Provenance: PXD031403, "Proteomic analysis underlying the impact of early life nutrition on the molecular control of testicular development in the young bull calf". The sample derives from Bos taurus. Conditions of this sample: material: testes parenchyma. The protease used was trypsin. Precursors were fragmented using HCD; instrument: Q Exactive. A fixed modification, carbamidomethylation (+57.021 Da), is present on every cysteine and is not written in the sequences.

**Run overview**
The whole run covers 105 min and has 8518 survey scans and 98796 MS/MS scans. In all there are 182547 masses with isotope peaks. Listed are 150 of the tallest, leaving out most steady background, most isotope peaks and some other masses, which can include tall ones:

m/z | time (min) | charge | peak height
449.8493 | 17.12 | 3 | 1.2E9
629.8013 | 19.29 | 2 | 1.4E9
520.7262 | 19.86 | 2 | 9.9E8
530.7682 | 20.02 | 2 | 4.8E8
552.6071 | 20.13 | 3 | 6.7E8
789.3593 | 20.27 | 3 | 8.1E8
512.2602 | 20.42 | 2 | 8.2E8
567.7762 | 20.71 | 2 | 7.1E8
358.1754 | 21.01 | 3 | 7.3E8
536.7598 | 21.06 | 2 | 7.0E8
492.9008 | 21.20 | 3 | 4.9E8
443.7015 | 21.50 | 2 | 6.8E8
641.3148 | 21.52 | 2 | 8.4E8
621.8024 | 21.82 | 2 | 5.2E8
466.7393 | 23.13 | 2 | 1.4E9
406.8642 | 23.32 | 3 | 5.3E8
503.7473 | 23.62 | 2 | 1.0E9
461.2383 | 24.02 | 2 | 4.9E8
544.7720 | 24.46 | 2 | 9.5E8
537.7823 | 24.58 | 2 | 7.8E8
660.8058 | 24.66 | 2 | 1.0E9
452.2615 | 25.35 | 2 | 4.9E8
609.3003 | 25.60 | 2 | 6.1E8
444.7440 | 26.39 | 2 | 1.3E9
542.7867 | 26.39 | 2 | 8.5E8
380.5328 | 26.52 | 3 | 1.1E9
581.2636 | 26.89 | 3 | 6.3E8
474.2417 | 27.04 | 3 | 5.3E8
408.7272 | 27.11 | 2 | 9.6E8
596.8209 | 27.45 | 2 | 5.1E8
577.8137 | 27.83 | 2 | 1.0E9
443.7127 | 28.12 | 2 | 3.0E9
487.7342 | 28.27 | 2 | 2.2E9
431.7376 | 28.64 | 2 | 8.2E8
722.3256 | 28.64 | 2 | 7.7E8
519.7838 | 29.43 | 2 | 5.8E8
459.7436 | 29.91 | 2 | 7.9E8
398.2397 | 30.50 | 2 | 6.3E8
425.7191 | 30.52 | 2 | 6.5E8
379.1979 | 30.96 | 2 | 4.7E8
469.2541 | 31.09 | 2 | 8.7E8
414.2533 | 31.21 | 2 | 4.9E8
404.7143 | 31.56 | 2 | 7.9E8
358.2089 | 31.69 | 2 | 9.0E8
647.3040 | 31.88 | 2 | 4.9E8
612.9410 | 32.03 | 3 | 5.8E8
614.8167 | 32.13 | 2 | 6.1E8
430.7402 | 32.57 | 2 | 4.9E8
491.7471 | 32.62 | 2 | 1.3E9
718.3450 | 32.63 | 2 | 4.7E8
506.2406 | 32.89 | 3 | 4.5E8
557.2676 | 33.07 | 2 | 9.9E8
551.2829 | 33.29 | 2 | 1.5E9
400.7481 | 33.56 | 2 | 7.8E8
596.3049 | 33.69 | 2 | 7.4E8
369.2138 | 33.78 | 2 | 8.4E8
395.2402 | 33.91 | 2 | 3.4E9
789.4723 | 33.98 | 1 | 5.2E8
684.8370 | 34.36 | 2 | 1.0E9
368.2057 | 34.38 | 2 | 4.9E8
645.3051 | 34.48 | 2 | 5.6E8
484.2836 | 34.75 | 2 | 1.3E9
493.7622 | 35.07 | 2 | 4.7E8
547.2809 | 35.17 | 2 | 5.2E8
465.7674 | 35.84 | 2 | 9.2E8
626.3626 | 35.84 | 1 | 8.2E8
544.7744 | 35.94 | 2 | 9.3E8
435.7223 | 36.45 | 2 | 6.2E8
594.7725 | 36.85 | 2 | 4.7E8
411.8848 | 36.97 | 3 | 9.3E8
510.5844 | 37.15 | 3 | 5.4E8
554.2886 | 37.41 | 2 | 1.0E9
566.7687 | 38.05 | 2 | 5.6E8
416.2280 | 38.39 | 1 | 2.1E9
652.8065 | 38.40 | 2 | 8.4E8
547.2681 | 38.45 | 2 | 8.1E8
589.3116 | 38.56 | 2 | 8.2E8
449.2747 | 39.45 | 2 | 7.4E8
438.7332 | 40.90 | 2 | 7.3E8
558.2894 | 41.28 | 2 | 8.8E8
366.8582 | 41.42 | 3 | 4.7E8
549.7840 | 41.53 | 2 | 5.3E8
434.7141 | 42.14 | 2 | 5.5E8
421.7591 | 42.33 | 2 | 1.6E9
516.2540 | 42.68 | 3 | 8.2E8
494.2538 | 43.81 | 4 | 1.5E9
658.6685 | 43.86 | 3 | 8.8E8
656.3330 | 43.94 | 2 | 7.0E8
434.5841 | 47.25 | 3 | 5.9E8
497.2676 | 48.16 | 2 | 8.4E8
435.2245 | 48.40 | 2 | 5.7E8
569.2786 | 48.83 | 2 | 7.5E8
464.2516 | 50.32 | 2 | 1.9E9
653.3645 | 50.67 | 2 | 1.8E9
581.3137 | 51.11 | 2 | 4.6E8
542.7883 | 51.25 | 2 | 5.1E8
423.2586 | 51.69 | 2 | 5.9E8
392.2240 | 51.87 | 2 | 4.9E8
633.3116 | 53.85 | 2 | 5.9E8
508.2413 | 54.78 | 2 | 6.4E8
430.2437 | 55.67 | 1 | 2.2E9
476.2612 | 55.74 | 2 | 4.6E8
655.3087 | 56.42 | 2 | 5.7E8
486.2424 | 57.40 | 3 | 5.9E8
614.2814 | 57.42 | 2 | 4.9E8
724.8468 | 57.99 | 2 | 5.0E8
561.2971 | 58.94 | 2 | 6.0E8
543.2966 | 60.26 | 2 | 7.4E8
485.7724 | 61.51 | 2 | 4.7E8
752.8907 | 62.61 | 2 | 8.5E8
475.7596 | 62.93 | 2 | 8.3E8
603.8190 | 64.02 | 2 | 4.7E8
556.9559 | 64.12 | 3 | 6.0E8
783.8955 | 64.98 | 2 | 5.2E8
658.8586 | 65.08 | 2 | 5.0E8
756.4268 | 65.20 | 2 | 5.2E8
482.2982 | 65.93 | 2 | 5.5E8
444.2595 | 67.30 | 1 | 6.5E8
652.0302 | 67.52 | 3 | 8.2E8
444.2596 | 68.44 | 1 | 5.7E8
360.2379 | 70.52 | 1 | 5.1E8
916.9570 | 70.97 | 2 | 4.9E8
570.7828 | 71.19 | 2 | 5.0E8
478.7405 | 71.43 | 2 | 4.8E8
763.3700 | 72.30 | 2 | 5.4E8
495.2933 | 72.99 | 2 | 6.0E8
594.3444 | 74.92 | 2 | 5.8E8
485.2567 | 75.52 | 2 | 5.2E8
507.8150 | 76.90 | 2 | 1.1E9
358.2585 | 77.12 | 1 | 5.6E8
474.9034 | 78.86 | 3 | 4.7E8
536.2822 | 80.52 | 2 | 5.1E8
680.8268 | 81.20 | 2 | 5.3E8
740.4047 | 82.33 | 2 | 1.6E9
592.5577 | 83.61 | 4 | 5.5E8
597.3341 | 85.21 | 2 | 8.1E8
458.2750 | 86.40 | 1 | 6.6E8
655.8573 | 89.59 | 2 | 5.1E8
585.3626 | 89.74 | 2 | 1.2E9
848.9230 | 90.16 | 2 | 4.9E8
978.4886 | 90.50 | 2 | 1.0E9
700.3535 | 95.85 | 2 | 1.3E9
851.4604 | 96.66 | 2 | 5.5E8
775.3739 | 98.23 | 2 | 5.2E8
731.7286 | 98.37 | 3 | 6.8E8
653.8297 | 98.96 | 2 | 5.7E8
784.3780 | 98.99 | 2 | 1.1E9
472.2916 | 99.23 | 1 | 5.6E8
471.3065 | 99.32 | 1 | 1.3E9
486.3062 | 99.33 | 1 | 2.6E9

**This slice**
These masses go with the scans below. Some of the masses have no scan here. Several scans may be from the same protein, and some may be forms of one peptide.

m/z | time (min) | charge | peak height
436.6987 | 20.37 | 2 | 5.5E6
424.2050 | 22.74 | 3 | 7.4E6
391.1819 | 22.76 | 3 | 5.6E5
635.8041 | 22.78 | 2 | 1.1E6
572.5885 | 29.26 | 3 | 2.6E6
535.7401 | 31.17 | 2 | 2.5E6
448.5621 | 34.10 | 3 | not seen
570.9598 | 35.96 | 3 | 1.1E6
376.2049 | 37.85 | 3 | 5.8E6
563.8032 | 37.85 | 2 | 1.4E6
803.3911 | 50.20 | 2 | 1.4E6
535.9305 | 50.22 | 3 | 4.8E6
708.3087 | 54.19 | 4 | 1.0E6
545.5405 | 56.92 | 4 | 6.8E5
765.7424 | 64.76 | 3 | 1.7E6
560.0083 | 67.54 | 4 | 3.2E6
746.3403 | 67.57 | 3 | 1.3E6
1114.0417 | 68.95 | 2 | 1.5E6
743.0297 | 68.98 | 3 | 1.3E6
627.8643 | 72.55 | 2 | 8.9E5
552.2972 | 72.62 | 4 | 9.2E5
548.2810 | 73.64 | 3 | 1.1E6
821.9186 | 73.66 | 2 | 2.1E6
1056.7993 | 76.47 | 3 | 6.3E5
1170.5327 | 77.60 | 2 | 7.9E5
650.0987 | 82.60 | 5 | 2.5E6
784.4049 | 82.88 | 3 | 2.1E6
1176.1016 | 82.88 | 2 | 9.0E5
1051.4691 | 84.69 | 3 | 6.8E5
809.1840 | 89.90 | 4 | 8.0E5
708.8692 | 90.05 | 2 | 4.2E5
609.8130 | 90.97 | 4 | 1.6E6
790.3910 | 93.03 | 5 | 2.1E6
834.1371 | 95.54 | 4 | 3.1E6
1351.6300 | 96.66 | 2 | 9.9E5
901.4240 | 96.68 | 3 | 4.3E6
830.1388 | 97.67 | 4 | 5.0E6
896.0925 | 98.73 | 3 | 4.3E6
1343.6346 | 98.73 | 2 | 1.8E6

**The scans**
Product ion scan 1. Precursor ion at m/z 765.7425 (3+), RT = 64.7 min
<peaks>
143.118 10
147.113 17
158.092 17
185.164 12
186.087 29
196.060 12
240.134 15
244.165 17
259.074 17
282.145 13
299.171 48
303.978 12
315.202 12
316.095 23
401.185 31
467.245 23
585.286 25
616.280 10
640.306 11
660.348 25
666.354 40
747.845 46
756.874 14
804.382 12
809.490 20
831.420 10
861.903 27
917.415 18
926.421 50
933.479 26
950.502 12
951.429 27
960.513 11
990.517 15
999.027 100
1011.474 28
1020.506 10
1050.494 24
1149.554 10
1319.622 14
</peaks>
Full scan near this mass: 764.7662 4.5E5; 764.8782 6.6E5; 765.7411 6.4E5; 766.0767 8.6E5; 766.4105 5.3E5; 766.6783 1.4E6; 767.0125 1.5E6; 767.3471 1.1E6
Putative peptide: NALPPVLATVNGQSPPEHSAPAK
Estimated probability: 90%
Alternatives: nothing close
From: La ribonucleoprotein 1, translational regulator (LARP1, A0AAA9SJ67)
What each peak is: 147.113 [y1] | 158.092 [a2] | 186.087 [b2] | 240.134 [int APA] | 282.145 [b3-NH3] | 299.171 [b3] | 315.202 [y3] | 467.245 [y9++] | 666.354 [y20+++] | 933.479 [y9] | 950.502 [y19++] | 990.517 [y20-NH3++] | 999.027 [y20++] | 1020.506 [y10] | 1319.622 [y13]

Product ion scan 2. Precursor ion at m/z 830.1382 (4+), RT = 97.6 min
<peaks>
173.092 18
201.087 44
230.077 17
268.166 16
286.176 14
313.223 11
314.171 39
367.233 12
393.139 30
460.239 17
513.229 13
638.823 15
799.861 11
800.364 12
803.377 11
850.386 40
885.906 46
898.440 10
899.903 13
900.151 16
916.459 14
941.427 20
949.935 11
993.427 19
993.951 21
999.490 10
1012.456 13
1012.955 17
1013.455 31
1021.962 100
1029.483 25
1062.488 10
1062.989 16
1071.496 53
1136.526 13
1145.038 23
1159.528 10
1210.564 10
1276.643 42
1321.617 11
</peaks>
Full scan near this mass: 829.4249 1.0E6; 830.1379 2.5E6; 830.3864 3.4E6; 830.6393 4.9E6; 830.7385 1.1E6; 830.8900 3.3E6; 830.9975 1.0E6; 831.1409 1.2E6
Putative peptide: AEILGNWNMFVGSQATNYGEDLTRHHDEL
Estimated probability: 90%
Alternatives: nothing close
From: Reticulocalbin-3 (RCN3, Q2KJ39)
What each peak is: 173.092 [a2] | 201.087 [b2] | 286.176 [a3] | 314.171 [b3] | 513.229 [y4] | 799.861 [y13++] | 800.364 [y13++ isotope] | 850.386 [y14++] | 885.906 [y15++] | 898.440 [b8] | 941.427 [y16-NH3++] | 949.935 [y16++] | 1012.456 [b9-NH3] | 1012.955 [y18-H2O++] | 1013.455 [y18-NH3++] | 1021.962 [y18++] | 1029.483 [b9] | 1062.488 [y19-H2O++] | 1062.989 [y19-NH3++] | 1071.496 [y19++] | 1136.526 [y20-NH3++] | 1145.038 [y20++] | 1159.528 [b10-NH3] | 1321.617 [y11]
Probably co-isolated: DNYVPEVSALDQEIIEVDPDTK [z=3] - 230.077 [b2] | 393.139 [b3] | 460.239 [y4] | 803.377 [y7] | 916.459 [y8]

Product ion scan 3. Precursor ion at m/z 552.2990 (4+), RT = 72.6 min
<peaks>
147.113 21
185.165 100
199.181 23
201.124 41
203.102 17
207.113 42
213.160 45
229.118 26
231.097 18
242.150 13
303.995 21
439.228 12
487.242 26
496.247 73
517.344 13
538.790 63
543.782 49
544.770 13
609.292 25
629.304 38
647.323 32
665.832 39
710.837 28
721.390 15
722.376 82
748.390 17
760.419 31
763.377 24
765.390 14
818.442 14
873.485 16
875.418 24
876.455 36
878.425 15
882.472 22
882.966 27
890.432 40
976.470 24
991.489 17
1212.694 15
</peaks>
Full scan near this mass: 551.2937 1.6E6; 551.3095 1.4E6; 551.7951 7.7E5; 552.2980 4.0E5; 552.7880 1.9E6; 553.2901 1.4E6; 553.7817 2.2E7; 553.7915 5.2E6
Putative peptide: VLTEEDIGHPEIGDAITRLK
Estimated probability: 90%
Alternatives: nothing close
From: Farnesyl pyrophosphate synthase (FDPS, Q8WMY2)
What each peak is: 147.113 [y1] | 185.165 [a2] | 213.160 [b2] | 517.344 [y4] | 882.472 [y16++] | 882.966 [y16++ isotope] | 976.470 [b9-H2O] | 1212.694 [y11]

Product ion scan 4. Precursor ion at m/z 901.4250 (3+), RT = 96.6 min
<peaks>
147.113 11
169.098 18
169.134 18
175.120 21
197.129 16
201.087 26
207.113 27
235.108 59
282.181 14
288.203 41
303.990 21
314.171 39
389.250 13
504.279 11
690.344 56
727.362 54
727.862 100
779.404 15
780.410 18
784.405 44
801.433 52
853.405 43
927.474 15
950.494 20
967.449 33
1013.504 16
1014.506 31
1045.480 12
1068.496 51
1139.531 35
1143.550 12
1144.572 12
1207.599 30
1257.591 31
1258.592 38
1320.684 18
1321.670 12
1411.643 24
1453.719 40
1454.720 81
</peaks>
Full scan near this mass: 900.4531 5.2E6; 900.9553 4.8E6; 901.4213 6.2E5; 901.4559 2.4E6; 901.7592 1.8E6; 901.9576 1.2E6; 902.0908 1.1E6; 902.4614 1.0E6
Putative peptide: AEILGNWNM(ox)FVGSQATNYGEDLTR
Estimated probability: 99%
Alternatives: nothing close
From: Reticulocalbin-3 (RCN3, Q2KJ39)
What each peak is: 175.120 [y1] | 201.087 [b2] | 314.171 [b3] | 389.250 [y3] | 504.279 [y4] | 690.344 [y6] | 784.405 [b7] | 853.405 [y7] | 967.449 [y8] | 1045.480 [b9] | 1068.496 [y9] | 1139.531 [y10] | 1411.643 [y13]

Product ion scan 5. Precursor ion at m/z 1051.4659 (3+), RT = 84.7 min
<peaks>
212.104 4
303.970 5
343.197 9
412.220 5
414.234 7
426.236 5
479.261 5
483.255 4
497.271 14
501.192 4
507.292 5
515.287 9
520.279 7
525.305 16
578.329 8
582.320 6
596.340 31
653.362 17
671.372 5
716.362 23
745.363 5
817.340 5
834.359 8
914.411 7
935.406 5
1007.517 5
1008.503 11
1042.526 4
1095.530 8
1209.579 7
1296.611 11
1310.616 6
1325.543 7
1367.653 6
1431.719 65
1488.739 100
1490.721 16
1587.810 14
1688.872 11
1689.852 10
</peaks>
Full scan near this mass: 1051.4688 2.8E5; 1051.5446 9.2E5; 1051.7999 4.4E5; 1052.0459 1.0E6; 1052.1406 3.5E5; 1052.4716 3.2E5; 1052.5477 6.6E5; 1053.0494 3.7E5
Putative peptide: QSSTDPFATSSTDPFSEASNSSNTSVEMLK
Estimated probability: 90%
Alternatives: nothing close
From: Epidermal growth factor receptor pathway substrate 15 (EPS15, A0A3Q1NM87)
What each peak is: 501.192 [b5-H2O] | 520.279 [y4] | 817.340 [b8-NH3] | 834.359 [b8] | 914.411 [y17++] | 935.406 [b9] | 1008.503 [y9] | 1095.530 [y10] | 1209.579 [y11] | 1296.611 [y12] | 1325.543 [b13] | 1367.653 [y13]

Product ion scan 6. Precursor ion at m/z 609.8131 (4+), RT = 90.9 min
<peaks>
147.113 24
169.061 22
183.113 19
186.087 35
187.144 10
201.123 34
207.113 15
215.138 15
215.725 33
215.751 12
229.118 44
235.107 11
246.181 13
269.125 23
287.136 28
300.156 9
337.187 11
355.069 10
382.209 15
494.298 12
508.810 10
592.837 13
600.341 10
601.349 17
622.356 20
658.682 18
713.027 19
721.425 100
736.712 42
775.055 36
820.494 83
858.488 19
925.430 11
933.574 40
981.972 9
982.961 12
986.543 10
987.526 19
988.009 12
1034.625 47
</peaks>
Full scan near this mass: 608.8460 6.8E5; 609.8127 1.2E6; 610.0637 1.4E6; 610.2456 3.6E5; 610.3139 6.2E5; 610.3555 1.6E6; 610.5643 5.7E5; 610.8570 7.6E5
Putative peptide: LDAYAQERQDFIQHFSQIVK
Estimated probability: 90%
Alternatives: nothing close
From: Farnesyl pyrophosphate synthase (FDPS, Q8WMY2)
What each peak is: 147.113 [y1] | 201.123 [a2] | 207.113 [int AY-CO] | 229.118 [b2] | 235.107 [int AY] | 246.181 [y2] | 300.156 [b3] | 658.682 [y16+++] | 713.027 [y17+++] | 721.425 [y6] | 736.712 [y18+++] | 775.055 [y19+++] | 858.488 [y7] | 986.543 [y8] | 987.526 [y16++]
Probably co-isolated: GQTLVVQFTVK [z=2] - 186.087 [b2] | 287.136 [b3] | 494.298 [y4] | 622.356 [y5] | 820.494 [y7] | 933.574 [y8] | 1034.625 [y9]

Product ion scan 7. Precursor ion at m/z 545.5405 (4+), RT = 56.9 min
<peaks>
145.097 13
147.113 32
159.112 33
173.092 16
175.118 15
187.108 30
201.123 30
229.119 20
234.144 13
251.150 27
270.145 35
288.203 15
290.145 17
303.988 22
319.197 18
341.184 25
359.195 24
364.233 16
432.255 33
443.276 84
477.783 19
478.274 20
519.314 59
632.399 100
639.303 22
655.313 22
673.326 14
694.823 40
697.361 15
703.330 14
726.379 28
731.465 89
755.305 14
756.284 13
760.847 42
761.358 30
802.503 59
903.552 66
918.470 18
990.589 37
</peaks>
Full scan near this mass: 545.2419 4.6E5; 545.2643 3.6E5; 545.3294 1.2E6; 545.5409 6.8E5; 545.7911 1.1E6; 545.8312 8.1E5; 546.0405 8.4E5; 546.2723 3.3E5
Putative peptide: FVHSTTLPQHLPSQQLMSK
Estimated probability: 90%
Alternatives: nothing close
From: La ribonucleoprotein 1, translational regulator (LARP1, A0AAA9SJ67)
What each peak is: 147.113 [y1] | 234.144 [y2] | 478.274 [y4] | 655.313 [b6-H2O] | 673.326 [b6] | 697.361 [y12++] | 918.470 [y8]
Probably co-isolated: VSTAVLSITAK [z=2] - 187.108 [b2] | 319.197 [y3] | 359.195 [b4] | 519.314 [y5] | 632.399 [y6] | 731.465 [y7] | 802.503 [y8] | 903.552 [y9]

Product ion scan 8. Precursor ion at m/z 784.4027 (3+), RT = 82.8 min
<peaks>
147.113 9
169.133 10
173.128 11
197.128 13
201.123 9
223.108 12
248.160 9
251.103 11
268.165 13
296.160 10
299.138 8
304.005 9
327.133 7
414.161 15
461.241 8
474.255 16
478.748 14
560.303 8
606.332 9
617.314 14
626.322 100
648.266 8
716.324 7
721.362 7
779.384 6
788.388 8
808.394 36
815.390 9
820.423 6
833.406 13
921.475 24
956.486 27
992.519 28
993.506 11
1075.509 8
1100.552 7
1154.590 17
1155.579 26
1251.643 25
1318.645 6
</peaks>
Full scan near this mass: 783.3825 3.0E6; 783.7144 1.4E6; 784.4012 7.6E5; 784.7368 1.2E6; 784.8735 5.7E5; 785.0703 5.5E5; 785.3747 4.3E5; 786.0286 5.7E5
Putative peptide: GSEPVTYVPVAPPTPAWQPETK
Estimated probability: 90%
Alternatives: nothing close
From: La ribonucleoprotein 1, translational regulator (LARP1, A0AAA9SJ67)
What each peak is: 147.113 [y1] | 169.133 [int PV-CO] | 173.128 [int VT-CO] | 197.128 [int PV] | 201.123 [int VT] | 248.160 [y2] | 268.165 [int PVA] | 296.160 [int PPT] | 461.241 [int PVTY] | 474.255 [y4] | 478.748 [y8++] | 617.314 [y11-H2O++] | 626.322 [y11++] | 716.324 [b7-H2O] | 788.388 [y6] | 815.390 [b8-H2O] | 833.406 [b8] | 956.486 [y8] | 1100.552 [b11] | 1154.590 [y10] | 1251.643 [y11]

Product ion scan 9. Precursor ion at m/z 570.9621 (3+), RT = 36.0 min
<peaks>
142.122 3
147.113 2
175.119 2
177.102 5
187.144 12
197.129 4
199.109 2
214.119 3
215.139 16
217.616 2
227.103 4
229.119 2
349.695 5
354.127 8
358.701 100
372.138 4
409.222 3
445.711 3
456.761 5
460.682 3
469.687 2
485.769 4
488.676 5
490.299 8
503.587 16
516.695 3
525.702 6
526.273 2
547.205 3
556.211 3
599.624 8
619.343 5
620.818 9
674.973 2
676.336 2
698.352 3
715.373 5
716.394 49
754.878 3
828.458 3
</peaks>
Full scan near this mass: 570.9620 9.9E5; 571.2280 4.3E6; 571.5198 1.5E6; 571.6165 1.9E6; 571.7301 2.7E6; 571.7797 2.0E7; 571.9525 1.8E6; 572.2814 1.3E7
Putative peptide: ELVEPGKQDPDSLQR
Estimated probability: 60%
Alternatives: nothing close
From: Farnesyl pyrophosphate synthase (FDPS, Q8WMY2), if the peptide is right
What each peak is: 175.119 [y1] | 215.139 [a2] | 620.818 [y11++] | 676.336 [y12-H2O++] | 698.352 [y6-NH3] | 715.373 [y6]

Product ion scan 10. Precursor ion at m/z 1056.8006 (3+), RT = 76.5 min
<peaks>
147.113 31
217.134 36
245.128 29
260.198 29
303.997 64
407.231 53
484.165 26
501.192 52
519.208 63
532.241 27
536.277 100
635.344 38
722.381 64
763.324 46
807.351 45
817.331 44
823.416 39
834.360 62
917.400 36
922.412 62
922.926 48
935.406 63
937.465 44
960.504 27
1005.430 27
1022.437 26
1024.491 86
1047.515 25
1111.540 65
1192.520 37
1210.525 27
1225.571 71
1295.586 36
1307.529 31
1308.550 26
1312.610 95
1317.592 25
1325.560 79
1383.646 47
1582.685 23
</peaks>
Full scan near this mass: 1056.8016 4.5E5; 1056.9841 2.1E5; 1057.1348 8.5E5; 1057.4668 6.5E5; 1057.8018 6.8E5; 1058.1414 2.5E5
Against scan 5, this peptide measures about 16.00 Da heavier. Shared peaks include that scan's b8, b9 and b13. Shifted by that mass: that scan's y4 to 536.277, y9 to 1024.491, y10 to 1111.540, y11 to 1225.571, y12 to 1312.610.
Putative peptide: QSSTDPFATSSTDPFSEASNSSNTSVEM(ox)LK
Estimated probability: 99%
Alternatives: nothing close
From: Epidermal growth factor receptor pathway substrate 15 (EPS15, A0A3Q1NM87)
What each peak is: 147.113 [y1] | 217.134 [int PF-CO] | 245.128 [int PF] | 260.198 [y2] | 407.231 [y3] | 501.192 [b5-H2O] | 519.208 [b5] | 532.241 [int PFSEA] | 536.277 [y4] | 635.344 [y5] | 722.381 [y6] | 763.324 [b7] | 817.331 [b8-NH3] | 823.416 [y7] | 834.360 [b8] | 917.400 [b9-H2O] | 922.412 [y17++] | 935.406 [b9] | 937.465 [y8] | 960.504 [y9-CH4SO] | 1005.430 [b10-NH3] | 1022.437 [b10] | 1024.491 [y9] | 1111.540 [y10] | 1192.520 [b12-H2O] | 1210.525 [b12] | 1225.571 [y11] | 1295.586 [y12-NH3] | 1307.529 [b13-H2O] | 1312.610 [y12] | 1325.560 [b13] | 1383.646 [y13] | 1582.685 [y15-NH3]

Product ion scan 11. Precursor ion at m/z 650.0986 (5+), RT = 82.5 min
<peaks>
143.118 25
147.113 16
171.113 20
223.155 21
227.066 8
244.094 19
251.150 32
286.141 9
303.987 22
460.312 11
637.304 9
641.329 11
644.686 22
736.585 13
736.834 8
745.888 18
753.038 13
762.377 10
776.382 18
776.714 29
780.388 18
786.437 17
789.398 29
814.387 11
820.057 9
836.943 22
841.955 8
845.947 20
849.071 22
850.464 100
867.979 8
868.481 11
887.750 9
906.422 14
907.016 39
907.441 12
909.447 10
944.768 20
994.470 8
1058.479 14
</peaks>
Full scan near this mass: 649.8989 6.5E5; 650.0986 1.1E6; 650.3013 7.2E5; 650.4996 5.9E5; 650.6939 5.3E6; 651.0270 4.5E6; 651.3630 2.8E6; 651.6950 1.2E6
Putative peptide: VADQDGDSMATREELTAFLHPEEFPHM(ox)R isolated at M+1
Estimated probability: 50%
Alternatives: VADQDGDSMATREELTAFLHP(ox)EEFPHMR isolated at M+1 (confidence 20%); VADQDGDSMATREELTAFLHPEEFP(ox)HMR isolated at M+1 (confidence 20%)
Positional isomers that this scan does not fully resolve.
From: Reticulocalbin-3 (RCN3, Q2KJ39)
What each peak is (best match): 143.118 [a2] | 171.113 [b2] | 286.141 [b3] | 776.382 [y19+++] | 776.714 [y19+++ isotope] | 814.387 [y13++] | 820.057 [y20+++] | 849.071 [y21+++] | 906.422 [y23+++] | 944.768 [y24+++] | 994.470 [y8-CH4SO] | 1058.479 [y8]

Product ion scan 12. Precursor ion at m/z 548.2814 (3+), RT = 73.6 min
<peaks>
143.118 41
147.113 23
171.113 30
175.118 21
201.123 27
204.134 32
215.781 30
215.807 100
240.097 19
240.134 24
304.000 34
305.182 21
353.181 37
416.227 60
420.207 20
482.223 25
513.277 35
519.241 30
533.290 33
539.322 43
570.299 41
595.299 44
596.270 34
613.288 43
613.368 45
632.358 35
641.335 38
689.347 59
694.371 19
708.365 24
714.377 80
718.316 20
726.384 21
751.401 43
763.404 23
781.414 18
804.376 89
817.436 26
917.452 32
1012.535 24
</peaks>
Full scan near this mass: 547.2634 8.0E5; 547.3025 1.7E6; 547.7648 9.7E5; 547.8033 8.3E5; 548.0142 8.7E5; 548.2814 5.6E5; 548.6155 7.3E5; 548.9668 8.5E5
Putative peptide: QQVQELLDGLDEQK
Estimated probability: 90%
Alternatives: nothing close
From: Epidermal growth factor receptor pathway substrate 15 (EPS15, A0A3Q1NM87)
What each peak is: 147.113 [y1] | 240.097 [b2-NH3] | 519.241 [y4] | 596.270 [b5-NH3] | 613.288 [b5] | 689.347 [y6] | 708.365 [b6-H2O] | 726.384 [b6] | 804.376 [y7] | 917.452 [y8] | 1012.535 [y9-H2O]

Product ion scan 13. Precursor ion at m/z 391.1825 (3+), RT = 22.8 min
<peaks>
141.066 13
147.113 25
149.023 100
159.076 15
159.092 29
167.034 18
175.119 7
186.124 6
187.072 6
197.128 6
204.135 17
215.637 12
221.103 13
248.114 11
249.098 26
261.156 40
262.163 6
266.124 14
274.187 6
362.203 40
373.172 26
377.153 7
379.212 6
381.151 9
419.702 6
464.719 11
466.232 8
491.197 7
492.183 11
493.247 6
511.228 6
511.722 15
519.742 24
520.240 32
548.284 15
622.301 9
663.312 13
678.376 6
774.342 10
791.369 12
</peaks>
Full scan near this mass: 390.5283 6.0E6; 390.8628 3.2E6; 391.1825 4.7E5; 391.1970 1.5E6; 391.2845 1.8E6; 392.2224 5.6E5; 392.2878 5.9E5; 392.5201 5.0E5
Putative peptide: GEFCHSHGIK
Estimated probability: 60%
Alternatives: nothing close
From: Ubiquitin-like modifier-activating enzyme 1 (UBA1, A3KMV5), if the peptide is right
What each peak is: 147.113 [y1] | 159.076 [a2] | 187.072 [b2] | 419.702 [y7++] | 493.247 [y8++] | 678.376 [y6]

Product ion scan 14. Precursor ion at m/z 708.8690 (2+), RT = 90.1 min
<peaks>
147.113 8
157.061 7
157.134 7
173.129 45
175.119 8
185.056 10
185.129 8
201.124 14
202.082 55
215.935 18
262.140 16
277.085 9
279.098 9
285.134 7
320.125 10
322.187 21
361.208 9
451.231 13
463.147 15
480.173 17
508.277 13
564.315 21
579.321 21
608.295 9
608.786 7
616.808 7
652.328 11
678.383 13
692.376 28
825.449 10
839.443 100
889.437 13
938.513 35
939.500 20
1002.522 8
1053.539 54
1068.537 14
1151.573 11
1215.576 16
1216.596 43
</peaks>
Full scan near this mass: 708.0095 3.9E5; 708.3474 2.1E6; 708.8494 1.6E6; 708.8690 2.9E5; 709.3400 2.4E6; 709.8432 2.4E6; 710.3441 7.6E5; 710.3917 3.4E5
Putative peptide: IAETLEDLDRNK
Estimated probability: 75%
Alternatives: nothing close
From: Reticulocalbin-3 (RCN3, Q2KJ39), if the peptide is right
What each peak is: 147.113 [y1] | 157.134 [a2] | 185.129 [b2] | 608.295 [y10-NH3++] | 616.808 [y10++] | 652.328 [y11++] | 889.437 [y7] | 1002.522 [y8] | 1215.576 [y10-NH3]

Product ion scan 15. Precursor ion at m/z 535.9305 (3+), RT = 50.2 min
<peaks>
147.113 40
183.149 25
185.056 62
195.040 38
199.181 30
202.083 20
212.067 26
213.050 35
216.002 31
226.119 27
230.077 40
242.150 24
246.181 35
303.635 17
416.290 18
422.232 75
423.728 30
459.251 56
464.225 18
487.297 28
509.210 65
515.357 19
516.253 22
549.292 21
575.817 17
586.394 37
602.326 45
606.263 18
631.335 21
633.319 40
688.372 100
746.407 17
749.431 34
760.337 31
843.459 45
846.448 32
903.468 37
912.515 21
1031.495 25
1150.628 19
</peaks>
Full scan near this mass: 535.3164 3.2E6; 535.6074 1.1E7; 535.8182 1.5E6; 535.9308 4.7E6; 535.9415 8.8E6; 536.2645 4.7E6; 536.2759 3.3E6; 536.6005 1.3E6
Putative peptide: DAHGQPPGPFDAQIR
Estimated probability: 90%
Alternatives: nothing close
From: Undifferentiated embryonic cell transcription factor 1 (UTF1, F1MEP4)
What each peak is: 303.635 [b6++] | 423.728 [y7++] | 487.297 [y4] | 509.210 [b5] | 549.292 [y10++] | 602.326 [y5] | 606.263 [b6] | 633.319 [y12-NH3++] | 760.337 [b8] | 846.448 [y7] | 903.468 [y8]
Probably co-isolated: DNPQTHYYAVAVVK [z=3] - 147.113 [y1] | 230.077 [b2] | 246.181 [y2] | 416.290 [y4] | 515.357 [y5] | 586.394 [y6] | 912.515 [y8] | 1150.628 [y10]

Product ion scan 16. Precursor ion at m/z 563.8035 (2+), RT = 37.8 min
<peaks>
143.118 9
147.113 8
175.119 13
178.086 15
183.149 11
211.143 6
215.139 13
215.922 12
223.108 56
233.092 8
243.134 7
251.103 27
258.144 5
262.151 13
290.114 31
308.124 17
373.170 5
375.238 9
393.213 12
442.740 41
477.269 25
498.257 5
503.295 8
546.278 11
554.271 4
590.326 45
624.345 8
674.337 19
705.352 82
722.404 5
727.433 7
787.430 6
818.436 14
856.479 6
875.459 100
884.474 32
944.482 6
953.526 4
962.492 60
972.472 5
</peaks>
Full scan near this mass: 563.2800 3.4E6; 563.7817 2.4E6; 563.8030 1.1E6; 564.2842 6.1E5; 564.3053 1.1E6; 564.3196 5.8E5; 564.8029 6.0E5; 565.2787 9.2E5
Putative peptide: LEPLQAYHR
Estimated probability: 99%
Alternatives: nothing close
From: GDP-fucose protein O-fucosyltransferase 1 (POFUT1, A0A3Q1MQ73)
What each peak is: 175.119 [y1] | 215.139 [a2] | 243.134 [b2] | 442.740 [y7++] | 498.257 [y8-H2O++] | 546.278 [y4] | 674.337 [y5] | 884.474 [y7]
Probably co-isolated: YSGLDSQLSR [z=2] - 251.103 [b2] | 262.151 [y2] | 308.124 [b3] | 375.238 [y3] | 503.295 [y4] | 590.326 [y5] | 705.352 [y6] | 818.436 [y7] | 875.459 [y8] | 962.492 [y9]

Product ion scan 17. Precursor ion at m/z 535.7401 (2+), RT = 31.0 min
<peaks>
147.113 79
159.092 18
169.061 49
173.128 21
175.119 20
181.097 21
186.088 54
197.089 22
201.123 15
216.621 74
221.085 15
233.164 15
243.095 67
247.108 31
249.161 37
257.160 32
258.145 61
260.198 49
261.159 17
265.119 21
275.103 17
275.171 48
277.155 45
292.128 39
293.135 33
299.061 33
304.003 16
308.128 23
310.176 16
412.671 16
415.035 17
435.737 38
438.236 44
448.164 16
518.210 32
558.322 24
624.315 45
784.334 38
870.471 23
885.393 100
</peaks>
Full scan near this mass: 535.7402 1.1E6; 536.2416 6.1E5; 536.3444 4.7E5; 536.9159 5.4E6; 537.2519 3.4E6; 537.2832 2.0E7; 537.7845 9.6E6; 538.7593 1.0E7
Putative peptide: GQTCWYQK
Estimated probability: 99%
Alternatives: nothing close
From: Farnesyl pyrophosphate synthase (FDPS, Q8WMY2)
What each peak is: 147.113 [y1] | 159.092 [Imm-W] | 169.061 [b2-NH3] | 186.088 [b2] | 257.160 [y2-H2O] | 258.145 [y2-NH3] | 275.171 [y2] | 438.236 [y3] | 448.164 [int TCW] | 624.315 [y4] | 885.393 [y6]

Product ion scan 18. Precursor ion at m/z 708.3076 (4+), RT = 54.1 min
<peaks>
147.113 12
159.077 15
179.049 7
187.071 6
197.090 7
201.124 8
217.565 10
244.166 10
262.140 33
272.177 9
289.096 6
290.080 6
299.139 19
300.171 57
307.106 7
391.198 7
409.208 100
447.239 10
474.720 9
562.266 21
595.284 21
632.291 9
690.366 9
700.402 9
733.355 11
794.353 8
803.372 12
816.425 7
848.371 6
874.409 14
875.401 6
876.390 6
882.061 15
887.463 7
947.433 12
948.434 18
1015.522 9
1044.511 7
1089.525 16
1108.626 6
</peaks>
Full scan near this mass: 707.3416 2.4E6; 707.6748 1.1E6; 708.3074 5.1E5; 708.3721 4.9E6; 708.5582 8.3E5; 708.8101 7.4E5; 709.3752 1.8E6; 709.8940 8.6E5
Putative peptide: N(deam)ATYGHYEPGEEFHDVEDAETYKK
Estimated probability: 45%
Alternatives: nothing close
From: Reticulocalbin-3 (RCN3, Q2KJ39), if the peptide is right
What each peak is: 147.113 [y1] | 159.077 [a2] | 187.071 [b2] | 848.371 [y21+++] | 882.061 [y22+++] | 947.433 [y16++]

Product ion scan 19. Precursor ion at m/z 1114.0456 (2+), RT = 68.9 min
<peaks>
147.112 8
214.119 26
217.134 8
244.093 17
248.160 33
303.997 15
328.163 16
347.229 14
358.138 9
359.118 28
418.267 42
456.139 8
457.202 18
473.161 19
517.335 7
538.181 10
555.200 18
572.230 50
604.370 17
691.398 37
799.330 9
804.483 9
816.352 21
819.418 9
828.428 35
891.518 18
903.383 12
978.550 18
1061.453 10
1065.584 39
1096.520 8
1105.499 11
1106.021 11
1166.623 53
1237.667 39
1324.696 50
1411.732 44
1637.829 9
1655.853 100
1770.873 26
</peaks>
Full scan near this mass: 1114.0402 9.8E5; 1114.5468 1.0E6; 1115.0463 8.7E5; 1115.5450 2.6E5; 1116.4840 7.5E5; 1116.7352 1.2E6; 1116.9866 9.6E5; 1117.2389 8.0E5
Putative peptide: VNNEDPFSSATSSSISSVAVTK
Estimated probability: 99%
Alternatives: nothing close
From: Epidermal growth factor receptor pathway substrate 15 (EPS15, A0A3Q1NM87)
What each peak is: 147.112 [y1] | 214.119 [b2] | 244.093 [int NE] | 248.160 [y2] | 328.163 [b3] | 347.229 [y3] | 358.138 [int NNE] | 359.118 [int NED] | 418.267 [y4] | 457.202 [b4] | 473.161 [int NNED] | 517.335 [y5] | 555.200 [b5-NH3] | 572.230 [b5] | 604.370 [y6] | 691.398 [y7] | 799.330 [b7-NH3] | 804.483 [y8] | 816.352 [b7] | 819.418 [y17-H2O++] | 828.428 [y17++] | 891.518 [y9] | 903.383 [b8] | 978.550 [y10] | 1061.453 [b10] | 1065.584 [y11] | 1166.623 [y12] | 1237.667 [y13] | 1324.696 [y14] | 1411.732 [y15] | 1637.829 [y17-H2O] | 1655.853 [y17] | 1770.873 [y18]

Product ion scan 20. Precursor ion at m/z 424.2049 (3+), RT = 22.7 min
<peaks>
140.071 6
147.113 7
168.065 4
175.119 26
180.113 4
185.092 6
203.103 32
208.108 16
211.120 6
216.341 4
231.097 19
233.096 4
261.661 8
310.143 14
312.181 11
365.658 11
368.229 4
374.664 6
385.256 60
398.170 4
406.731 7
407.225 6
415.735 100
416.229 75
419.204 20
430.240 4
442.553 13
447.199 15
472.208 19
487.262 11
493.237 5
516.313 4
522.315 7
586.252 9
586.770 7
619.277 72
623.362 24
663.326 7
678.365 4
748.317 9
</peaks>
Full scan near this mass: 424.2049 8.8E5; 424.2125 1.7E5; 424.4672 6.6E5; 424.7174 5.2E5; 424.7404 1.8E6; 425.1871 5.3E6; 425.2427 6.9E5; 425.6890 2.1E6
Putative peptide: VGEFCHSHGIK
Estimated probability: 90%
Alternatives: nothing close
From: Ubiquitin-like modifier-activating enzyme 1 (UBA1, A3KMV5)
What each peak is: 147.113 [y1] | 365.658 [b6++] | 493.237 [y8++] | 678.365 [y6]

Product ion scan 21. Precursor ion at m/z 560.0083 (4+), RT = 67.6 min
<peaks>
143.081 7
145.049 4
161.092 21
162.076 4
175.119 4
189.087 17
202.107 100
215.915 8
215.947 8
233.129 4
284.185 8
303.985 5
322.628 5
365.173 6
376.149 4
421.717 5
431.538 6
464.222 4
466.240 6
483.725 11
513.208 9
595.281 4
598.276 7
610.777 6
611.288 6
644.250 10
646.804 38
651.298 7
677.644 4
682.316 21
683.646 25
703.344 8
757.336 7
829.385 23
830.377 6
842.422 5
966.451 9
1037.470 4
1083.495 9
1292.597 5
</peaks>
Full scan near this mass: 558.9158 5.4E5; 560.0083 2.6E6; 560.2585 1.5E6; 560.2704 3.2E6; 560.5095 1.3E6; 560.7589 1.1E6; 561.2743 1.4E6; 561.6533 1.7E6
Putative peptide: TSPYDHMLPSAAHFSEYAGR
Estimated probability: 99%
Alternatives: nothing close
From: Sulfurtransferase (MPST, A0A3Q1M9D2)
What each peak is: 143.081 [int AA] | 161.092 [a2] | 175.119 [y1] | 189.087 [b2] | 376.149 [int PYD] | 431.538 [y12+++] | 464.222 [int PSAAH] | 466.240 [y4] | 483.725 [y8++] | 513.208 [int PYDH] | 595.281 [y5] | 598.276 [y11++] | 644.250 [int PYDHM] | 646.804 [y12++] | 651.298 [y17+++] | 682.316 [y6] | 683.646 [y18+++] | 703.344 [y13++] | 757.336 [int PYDHML] | 829.385 [y7] | 966.451 [y8] | 1037.470 [y9] | 1292.597 [y12]

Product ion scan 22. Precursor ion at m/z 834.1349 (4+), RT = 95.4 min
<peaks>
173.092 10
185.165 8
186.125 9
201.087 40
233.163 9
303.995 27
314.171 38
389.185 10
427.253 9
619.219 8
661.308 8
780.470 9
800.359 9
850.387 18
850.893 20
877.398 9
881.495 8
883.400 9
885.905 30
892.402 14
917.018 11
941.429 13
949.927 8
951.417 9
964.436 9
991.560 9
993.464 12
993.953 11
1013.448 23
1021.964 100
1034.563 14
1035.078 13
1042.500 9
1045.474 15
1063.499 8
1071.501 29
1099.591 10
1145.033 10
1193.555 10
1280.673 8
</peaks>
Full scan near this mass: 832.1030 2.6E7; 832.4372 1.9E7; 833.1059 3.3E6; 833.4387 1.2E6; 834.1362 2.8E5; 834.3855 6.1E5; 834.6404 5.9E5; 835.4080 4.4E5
Relative to scan 2, this peptide measures about 15.99 Da heavier. The peaks in common include scan 2's b2, b3, y14++, y15++, y16++, y18++, y19++ and y20++. Moved by the same mass: scan 2's b9 to 1045.474.
Putative peptide: AEILGNWNM(ox)FVGSQATNYGEDLTRHHDEL
Estimated probability: 90%
Alternatives: nothing close
From: Reticulocalbin-3 (RCN3, Q2KJ39)
What each peak is: 173.092 [a2] | 201.087 [b2] | 314.171 [b3] | 427.253 [b4] | 661.308 [y11++] | 850.387 [y14++] | 850.893 [y14++ isotope] | 877.398 [y15-NH3++] | 885.905 [y15++] | 941.429 [y16-NH3++] | 949.927 [y16++] | 993.464 [y17++] | 1013.448 [y18-NH3++] | 1021.964 [y18++] | 1045.474 [b9] | 1071.501 [y19++] | 1145.033 [y20++]

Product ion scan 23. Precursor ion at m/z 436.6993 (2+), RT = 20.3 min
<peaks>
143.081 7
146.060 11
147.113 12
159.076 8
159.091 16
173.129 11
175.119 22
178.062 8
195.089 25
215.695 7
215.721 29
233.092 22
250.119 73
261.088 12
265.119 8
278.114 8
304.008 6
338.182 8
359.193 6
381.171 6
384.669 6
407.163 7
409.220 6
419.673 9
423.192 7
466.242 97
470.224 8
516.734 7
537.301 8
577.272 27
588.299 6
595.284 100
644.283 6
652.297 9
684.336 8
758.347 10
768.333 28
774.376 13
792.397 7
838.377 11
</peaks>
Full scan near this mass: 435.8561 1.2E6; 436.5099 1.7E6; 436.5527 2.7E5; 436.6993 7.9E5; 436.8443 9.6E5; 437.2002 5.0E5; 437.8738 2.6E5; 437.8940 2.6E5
Putative peptide: NYEGAYR
Estimated probability: 99%
Alternatives: nothing close
From: Thiosulfate sulfurtransferase like domain containing 1 (TSTD1, A0AAA9TA29)
What each peak is: 175.119 [y1] | 250.119 [a2] | 261.088 [b2-NH3] | 278.114 [b2] | 338.182 [y2] | 409.220 [y3] | 466.242 [y4] | 577.272 [y5-H2O] | 595.284 [y5] | 758.347 [y6]

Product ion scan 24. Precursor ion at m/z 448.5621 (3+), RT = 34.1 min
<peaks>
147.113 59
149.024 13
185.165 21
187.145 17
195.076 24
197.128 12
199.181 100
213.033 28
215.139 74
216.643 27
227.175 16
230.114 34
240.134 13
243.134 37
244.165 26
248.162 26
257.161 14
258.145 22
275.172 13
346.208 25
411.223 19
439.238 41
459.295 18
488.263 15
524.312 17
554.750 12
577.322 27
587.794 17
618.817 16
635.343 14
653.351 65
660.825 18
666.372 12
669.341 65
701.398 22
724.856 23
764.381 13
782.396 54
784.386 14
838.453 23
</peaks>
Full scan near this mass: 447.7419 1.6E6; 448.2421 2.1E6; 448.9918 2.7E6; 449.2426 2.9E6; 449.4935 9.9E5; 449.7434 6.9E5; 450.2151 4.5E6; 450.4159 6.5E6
Putative peptide: RDPDEWRLEK
Estimated probability: 60%
Alternatives: nothing close
From: Vesicle transport protein USE1 (USE1, F6QDZ3), if the peptide is right
What each peak is: 147.113 [y1] | 258.145 [y2-H2O]
Probably co-isolated: LITQTFNHHNQLAQK [z=4] - 227.175 [b2] | 275.172 [y2] | 346.208 [y3] | 459.295 [y4] | 701.398 [y6] | 838.453 [y7]

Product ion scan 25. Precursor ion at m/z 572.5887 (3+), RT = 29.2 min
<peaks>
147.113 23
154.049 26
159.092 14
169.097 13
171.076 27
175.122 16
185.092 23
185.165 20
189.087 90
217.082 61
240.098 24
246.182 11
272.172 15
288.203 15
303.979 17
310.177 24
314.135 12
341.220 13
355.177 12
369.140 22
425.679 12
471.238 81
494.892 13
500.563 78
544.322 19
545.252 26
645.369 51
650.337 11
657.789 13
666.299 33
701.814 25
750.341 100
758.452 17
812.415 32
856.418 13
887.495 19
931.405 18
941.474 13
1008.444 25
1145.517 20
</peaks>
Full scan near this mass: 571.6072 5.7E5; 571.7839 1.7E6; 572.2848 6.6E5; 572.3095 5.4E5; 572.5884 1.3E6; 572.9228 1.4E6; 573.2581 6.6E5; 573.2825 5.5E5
Putative peptide: SEPAWHDQDETSSVK
Estimated probability: 99%
Alternatives: nothing close
From: La ribonucleoprotein 1, translational regulator (LARP1, A0AAA9SJ67)
What each peak is: 147.113 [y1] | 159.092 [Imm-W] | 169.097 [int PA] | 189.087 [a2] | 217.082 [b2] | 246.182 [y2] | 314.135 [b3] | 355.177 [int PAW] | 500.563 [y13+++] | 650.337 [y6] | 657.789 [y11-NH3++] | 666.299 [y11++] | 701.814 [y12++] | 750.341 [y13++] | 1008.444 [y9] | 1145.517 [y10]

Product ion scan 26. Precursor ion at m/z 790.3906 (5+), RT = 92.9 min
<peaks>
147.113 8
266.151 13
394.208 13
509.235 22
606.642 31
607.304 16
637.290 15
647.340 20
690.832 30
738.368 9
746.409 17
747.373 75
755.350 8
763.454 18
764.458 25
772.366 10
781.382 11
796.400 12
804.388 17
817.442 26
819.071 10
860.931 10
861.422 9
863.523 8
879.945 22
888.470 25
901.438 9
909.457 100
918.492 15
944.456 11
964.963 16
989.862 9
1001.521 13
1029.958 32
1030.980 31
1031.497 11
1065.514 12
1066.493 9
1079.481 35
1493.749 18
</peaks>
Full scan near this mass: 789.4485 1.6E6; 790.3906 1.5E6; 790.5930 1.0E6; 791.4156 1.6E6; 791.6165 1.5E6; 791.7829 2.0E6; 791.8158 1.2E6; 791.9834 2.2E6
Putative peptide: DGKLN(deam)GSEVGHWVLPPAQDQPLVEANHLLHESDTDK isolated at M+1
Estimated probability: 90%
Alternatives: nothing close
From: Reticulocalbin-3 (RCN3, Q2KJ39)
What each peak is: 147.113 [y1] | 266.151 [int PPA] | 394.208 [int PPAQ] | 509.235 [int PPAQD] | 606.642 [y16+++] | 637.290 [int PPAQDQ] | 690.832 [b13++] | 738.368 [b14-H2O++] | 747.373 [b14++] | 804.388 [y14++] | 860.931 [y15++] | 879.945 [b17++] | 909.457 [y16++] | 1065.514 [b20++] | 1493.749 [b14]

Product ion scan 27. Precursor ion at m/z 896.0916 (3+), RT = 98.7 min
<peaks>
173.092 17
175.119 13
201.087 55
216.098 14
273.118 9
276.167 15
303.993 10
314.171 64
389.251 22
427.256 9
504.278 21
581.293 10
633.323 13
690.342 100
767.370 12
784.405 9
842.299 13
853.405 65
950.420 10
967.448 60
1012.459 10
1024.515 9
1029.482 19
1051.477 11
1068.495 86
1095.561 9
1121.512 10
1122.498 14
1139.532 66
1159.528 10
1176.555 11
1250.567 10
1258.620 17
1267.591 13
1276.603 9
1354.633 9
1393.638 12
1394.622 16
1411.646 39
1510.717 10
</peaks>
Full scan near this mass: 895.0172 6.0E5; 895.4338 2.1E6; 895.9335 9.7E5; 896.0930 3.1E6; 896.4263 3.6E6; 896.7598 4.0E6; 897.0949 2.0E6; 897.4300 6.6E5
Against scan 4, the neutral mass is about 16.00 Da lighter. Shared peaks include scan 4's y3, y4, y6, y7, y8, y9, y10 and y13. Moved by the same mass: that scan's b9 to 1029.482.
Putative peptide: AEILGNWNMFVGSQATNYGEDLTR
Estimated probability: 99%
Alternatives: nothing close
From: Reticulocalbin-3 (RCN3, Q2KJ39)
What each peak is: 173.092 [a2] | 175.119 [y1] | 201.087 [b2] | 216.098 [int SQ] | 273.118 [int GSQ] | 276.167 [y2] | 314.171 [b3] | 389.251 [y3] | 427.256 [b4] | 504.278 [y4] | 581.293 [b6-NH3] | 633.323 [y5] | 690.342 [y6] | 767.370 [b7-NH3] | 784.405 [b7] | 853.405 [y7] | 950.420 [y8-NH3] | 967.448 [y8] | 1012.459 [b9-NH3] | 1029.482 [b9] | 1051.477 [y9-NH3] | 1068.495 [y9] | 1122.498 [y10-NH3] | 1139.532 [y10] | 1159.528 [b10-NH3] | 1176.555 [b10] | 1250.567 [y11-NH3] | 1267.591 [y11] | 1354.633 [y12] | 1393.638 [y13-H2O] | 1394.622 [y13-NH3] | 1411.646 [y13] | 1510.717 [y14]

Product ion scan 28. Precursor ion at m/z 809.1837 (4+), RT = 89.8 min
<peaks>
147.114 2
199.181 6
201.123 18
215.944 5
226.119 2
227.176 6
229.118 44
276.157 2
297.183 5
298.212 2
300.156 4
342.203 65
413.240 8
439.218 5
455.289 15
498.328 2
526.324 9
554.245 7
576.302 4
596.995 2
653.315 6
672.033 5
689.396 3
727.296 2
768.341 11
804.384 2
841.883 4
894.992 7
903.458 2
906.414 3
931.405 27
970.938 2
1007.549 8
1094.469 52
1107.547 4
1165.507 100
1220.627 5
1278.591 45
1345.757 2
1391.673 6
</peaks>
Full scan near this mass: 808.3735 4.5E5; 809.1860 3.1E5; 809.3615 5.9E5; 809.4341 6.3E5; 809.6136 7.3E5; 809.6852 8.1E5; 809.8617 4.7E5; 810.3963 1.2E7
Putative peptide: FSPEEHPVLALPGAPAQFPVLEEHRPLQK
Estimated probability: 60%
Alternatives: nothing close
From: GDP-fucose protein O-fucosyltransferase 1 (POFUT1, A0A3Q1MQ73), if the peptide is right
What each peak is: 147.114 [y1] | 596.995 [y15+++] | 672.033 [y18+++] | 727.296 [b6] | 894.992 [y15++] | 1007.549 [y18++] | 1107.547 [b10] | 1220.627 [b11] | 1345.757 [y11]

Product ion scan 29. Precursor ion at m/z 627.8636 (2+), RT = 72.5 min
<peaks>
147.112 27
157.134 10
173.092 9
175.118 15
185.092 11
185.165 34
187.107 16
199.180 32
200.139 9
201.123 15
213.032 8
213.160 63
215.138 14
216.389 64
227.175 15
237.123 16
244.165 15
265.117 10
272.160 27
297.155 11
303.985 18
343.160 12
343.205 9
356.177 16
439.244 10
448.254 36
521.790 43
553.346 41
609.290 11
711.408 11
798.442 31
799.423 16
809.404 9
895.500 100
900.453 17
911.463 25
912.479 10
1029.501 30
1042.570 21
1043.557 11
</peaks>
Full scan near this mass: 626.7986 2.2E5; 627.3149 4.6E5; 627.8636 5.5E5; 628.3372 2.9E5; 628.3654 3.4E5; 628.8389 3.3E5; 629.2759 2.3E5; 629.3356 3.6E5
Putative peptide: VLFPSGTPLPAR
Estimated probability: 99%
Alternatives: nothing close
From: Heat shock 70 kDa protein 14 (HSPA14, Q2YDD0)
What each peak is: 175.118 [y1] | 185.092 [int PS] | 185.165 [a2] | 213.160 [b2] | 343.160 [int PSGT] | 343.205 [y3] | 439.244 [y9-H2O++] | 448.254 [y9++] | 521.790 [y10++] | 553.346 [y5] | 711.408 [y7] | 798.442 [y8] | 799.423 [b8] | 895.500 [y9] | 1042.570 [y10]

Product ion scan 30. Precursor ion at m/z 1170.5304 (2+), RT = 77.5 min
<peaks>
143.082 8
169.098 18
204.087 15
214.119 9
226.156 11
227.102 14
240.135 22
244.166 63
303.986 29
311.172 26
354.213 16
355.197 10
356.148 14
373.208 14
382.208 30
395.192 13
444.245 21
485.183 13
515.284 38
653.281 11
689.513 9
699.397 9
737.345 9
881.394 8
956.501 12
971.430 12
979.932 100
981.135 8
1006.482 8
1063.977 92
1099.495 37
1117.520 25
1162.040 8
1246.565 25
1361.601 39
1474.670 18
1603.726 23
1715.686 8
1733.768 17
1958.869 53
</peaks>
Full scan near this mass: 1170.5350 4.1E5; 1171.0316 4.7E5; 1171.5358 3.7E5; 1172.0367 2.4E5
Putative peptide: AAAPAPEEELDECEQ(deam)ALAAEPK
Estimated probability: 95%
Alternatives: nothing close
From: Elongation factor 1-gamma (EEF1G, Q3SZV3)
What each peak is: 143.082 [b2] | 169.098 [int AP] | 214.119 [b3] | 226.156 [y2-H2O] | 227.102 [int PE] | 240.135 [int AAP] | 244.166 [y2] | 311.172 [b4] | 354.213 [a5] | 355.197 [y3-H2O] | 356.148 [int PEE] | 373.208 [y3] | 382.208 [b5] | 395.192 [int PAPE] | 444.245 [y4] | 515.284 [y5] | 653.281 [int PAPEEE] | 699.397 [y7] | 737.345 [b8] | 979.932 [y17++] | 1063.977 [y19++] | 1099.495 [y20++] | 1117.520 [y10] | 1246.565 [y11] | 1361.601 [y12] | 1474.670 [y13] | 1603.726 [y14] | 1958.869 [y17]

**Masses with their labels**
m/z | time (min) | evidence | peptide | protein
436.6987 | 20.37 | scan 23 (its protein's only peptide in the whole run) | NYEGAYR | TSTD1 (rests on one peptide)
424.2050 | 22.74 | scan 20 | VGEFCHSHGIK | UBA1
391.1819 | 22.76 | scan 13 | GEFCHSHGIK (uncertain) | UBA1, if the peptide is right
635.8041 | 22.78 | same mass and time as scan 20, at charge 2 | VGEFCHSHGIK | UBA1
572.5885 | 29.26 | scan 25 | SEPAWHDQDETSSVK | LARP1
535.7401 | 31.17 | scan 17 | GQTCWYQK | FDPS
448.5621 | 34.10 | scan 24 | RDPDEWRLEK (uncertain) | USE1, if the peptide is right
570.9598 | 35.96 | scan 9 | ELVEPGKQDPDSLQR (uncertain) | FDPS, if the peptide is right
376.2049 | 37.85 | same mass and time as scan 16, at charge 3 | LEPLQAYHR | POFUT1
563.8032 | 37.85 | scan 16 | LEPLQAYHR | POFUT1
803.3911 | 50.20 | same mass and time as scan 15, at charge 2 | DAHGQPPGPFDAQIR | UTF1
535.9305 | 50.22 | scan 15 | DAHGQPPGPFDAQIR | UTF1
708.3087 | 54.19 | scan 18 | N(deam)ATYGHYEPGEEFHDVEDAETYKK (only a guess) | RCN3, if the peptide is right
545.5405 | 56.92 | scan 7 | FVHSTTLPQHLPSQQLMSK | LARP1
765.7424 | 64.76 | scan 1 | NALPPVLATVNGQSPPEHSAPAK | LARP1
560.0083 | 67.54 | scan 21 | TSPYDHMLPSAAHFSEYAGR | MPST
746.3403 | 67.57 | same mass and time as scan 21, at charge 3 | TSPYDHMLPSAAHFSEYAGR | MPST
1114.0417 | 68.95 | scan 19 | VNNEDPFSSATSSSISSVAVTK | EPS15
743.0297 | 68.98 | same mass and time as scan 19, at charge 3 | VNNEDPFSSATSSSISSVAVTK | EPS15
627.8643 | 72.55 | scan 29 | VLFPSGTPLPAR | HSPA14
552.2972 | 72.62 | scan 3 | VLTEEDIGHPEIGDAITRLK | FDPS
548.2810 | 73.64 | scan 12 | QQVQELLDGLDEQK | EPS15
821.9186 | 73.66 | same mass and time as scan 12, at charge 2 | QQVQELLDGLDEQK | EPS15
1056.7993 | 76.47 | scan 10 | QSSTDPFATSSTDPFSEASNSSNTSVEM(ox)LK | EPS15
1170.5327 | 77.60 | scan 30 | AAAPAPEEELDECEQ(deam)ALAAEPK | EEF1G
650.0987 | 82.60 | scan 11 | VADQDGDSMATREELTAFLHPEEFPHM(ox)R isolated at M+1 (site uncertain) | RCN3
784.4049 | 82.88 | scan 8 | GSEPVTYVPVAPPTPAWQPETK | LARP1
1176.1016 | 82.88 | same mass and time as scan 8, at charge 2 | GSEPVTYVPVAPPTPAWQPETK | LARP1
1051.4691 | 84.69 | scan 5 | QSSTDPFATSSTDPFSEASNSSNTSVEMLK | EPS15
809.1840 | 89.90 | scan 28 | FSPEEHPVLALPGAPAQFPVLEEHRPLQK (uncertain) | POFUT1, if the peptide is right
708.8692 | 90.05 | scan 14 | IAETLEDLDRNK (uncertain) | RCN3, if the peptide is right
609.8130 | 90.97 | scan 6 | LDAYAQERQDFIQHFSQIVK | FDPS
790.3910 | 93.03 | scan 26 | DGKLN(deam)GSEVGHWVLPPAQDQPLVEANHLLHESDTDK isolated at M+1 | RCN3
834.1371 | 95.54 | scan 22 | AEILGNWNM(ox)FVGSQATNYGEDLTRHHDEL | RCN3
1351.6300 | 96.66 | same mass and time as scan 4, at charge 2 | AEILGNWNM(ox)FVGSQATNYGEDLTR | RCN3
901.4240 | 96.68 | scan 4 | AEILGNWNM(ox)FVGSQATNYGEDLTR | RCN3
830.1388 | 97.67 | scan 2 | AEILGNWNMFVGSQATNYGEDLTRHHDEL | RCN3
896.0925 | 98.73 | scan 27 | AEILGNWNMFVGSQATNYGEDLTR | RCN3
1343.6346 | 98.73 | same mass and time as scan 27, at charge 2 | AEILGNWNMFVGSQATNYGEDLTR | RCN3

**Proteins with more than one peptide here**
- Scans 1, 7, 8 and 25: 4 peptides of La ribonucleoprotein 1, translational regulator (LARP1, A0AAA9SJ67). These scans cover residues 179-201, 339-375 and 630-648 of its 1145 residues.
- Scans 2, 4, 11, 22, 26 and 27: 4 peptides of Reticulocalbin-3 (RCN3, Q2KJ39). These scans cover residues 174-201, 258-293 and 300-328 of its 328 residues. Scans 14 and 18 may belong here too.
- Scans 3, 6 and 17: 3 peptides of Farnesyl pyrophosphate synthase (FDPS, Q8WMY2). These scans cover residues 7-46 and 114-121 of its 353 residues. Scan 9 may belong here too.
- Scans 5, 10, 12 and 19: 3 peptides of Epidermal growth factor receptor pathway substrate 15 (EPS15, A0A3Q1NM87). These scans cover residues 413-426, 683-712 and 768-789 of its 931 residues.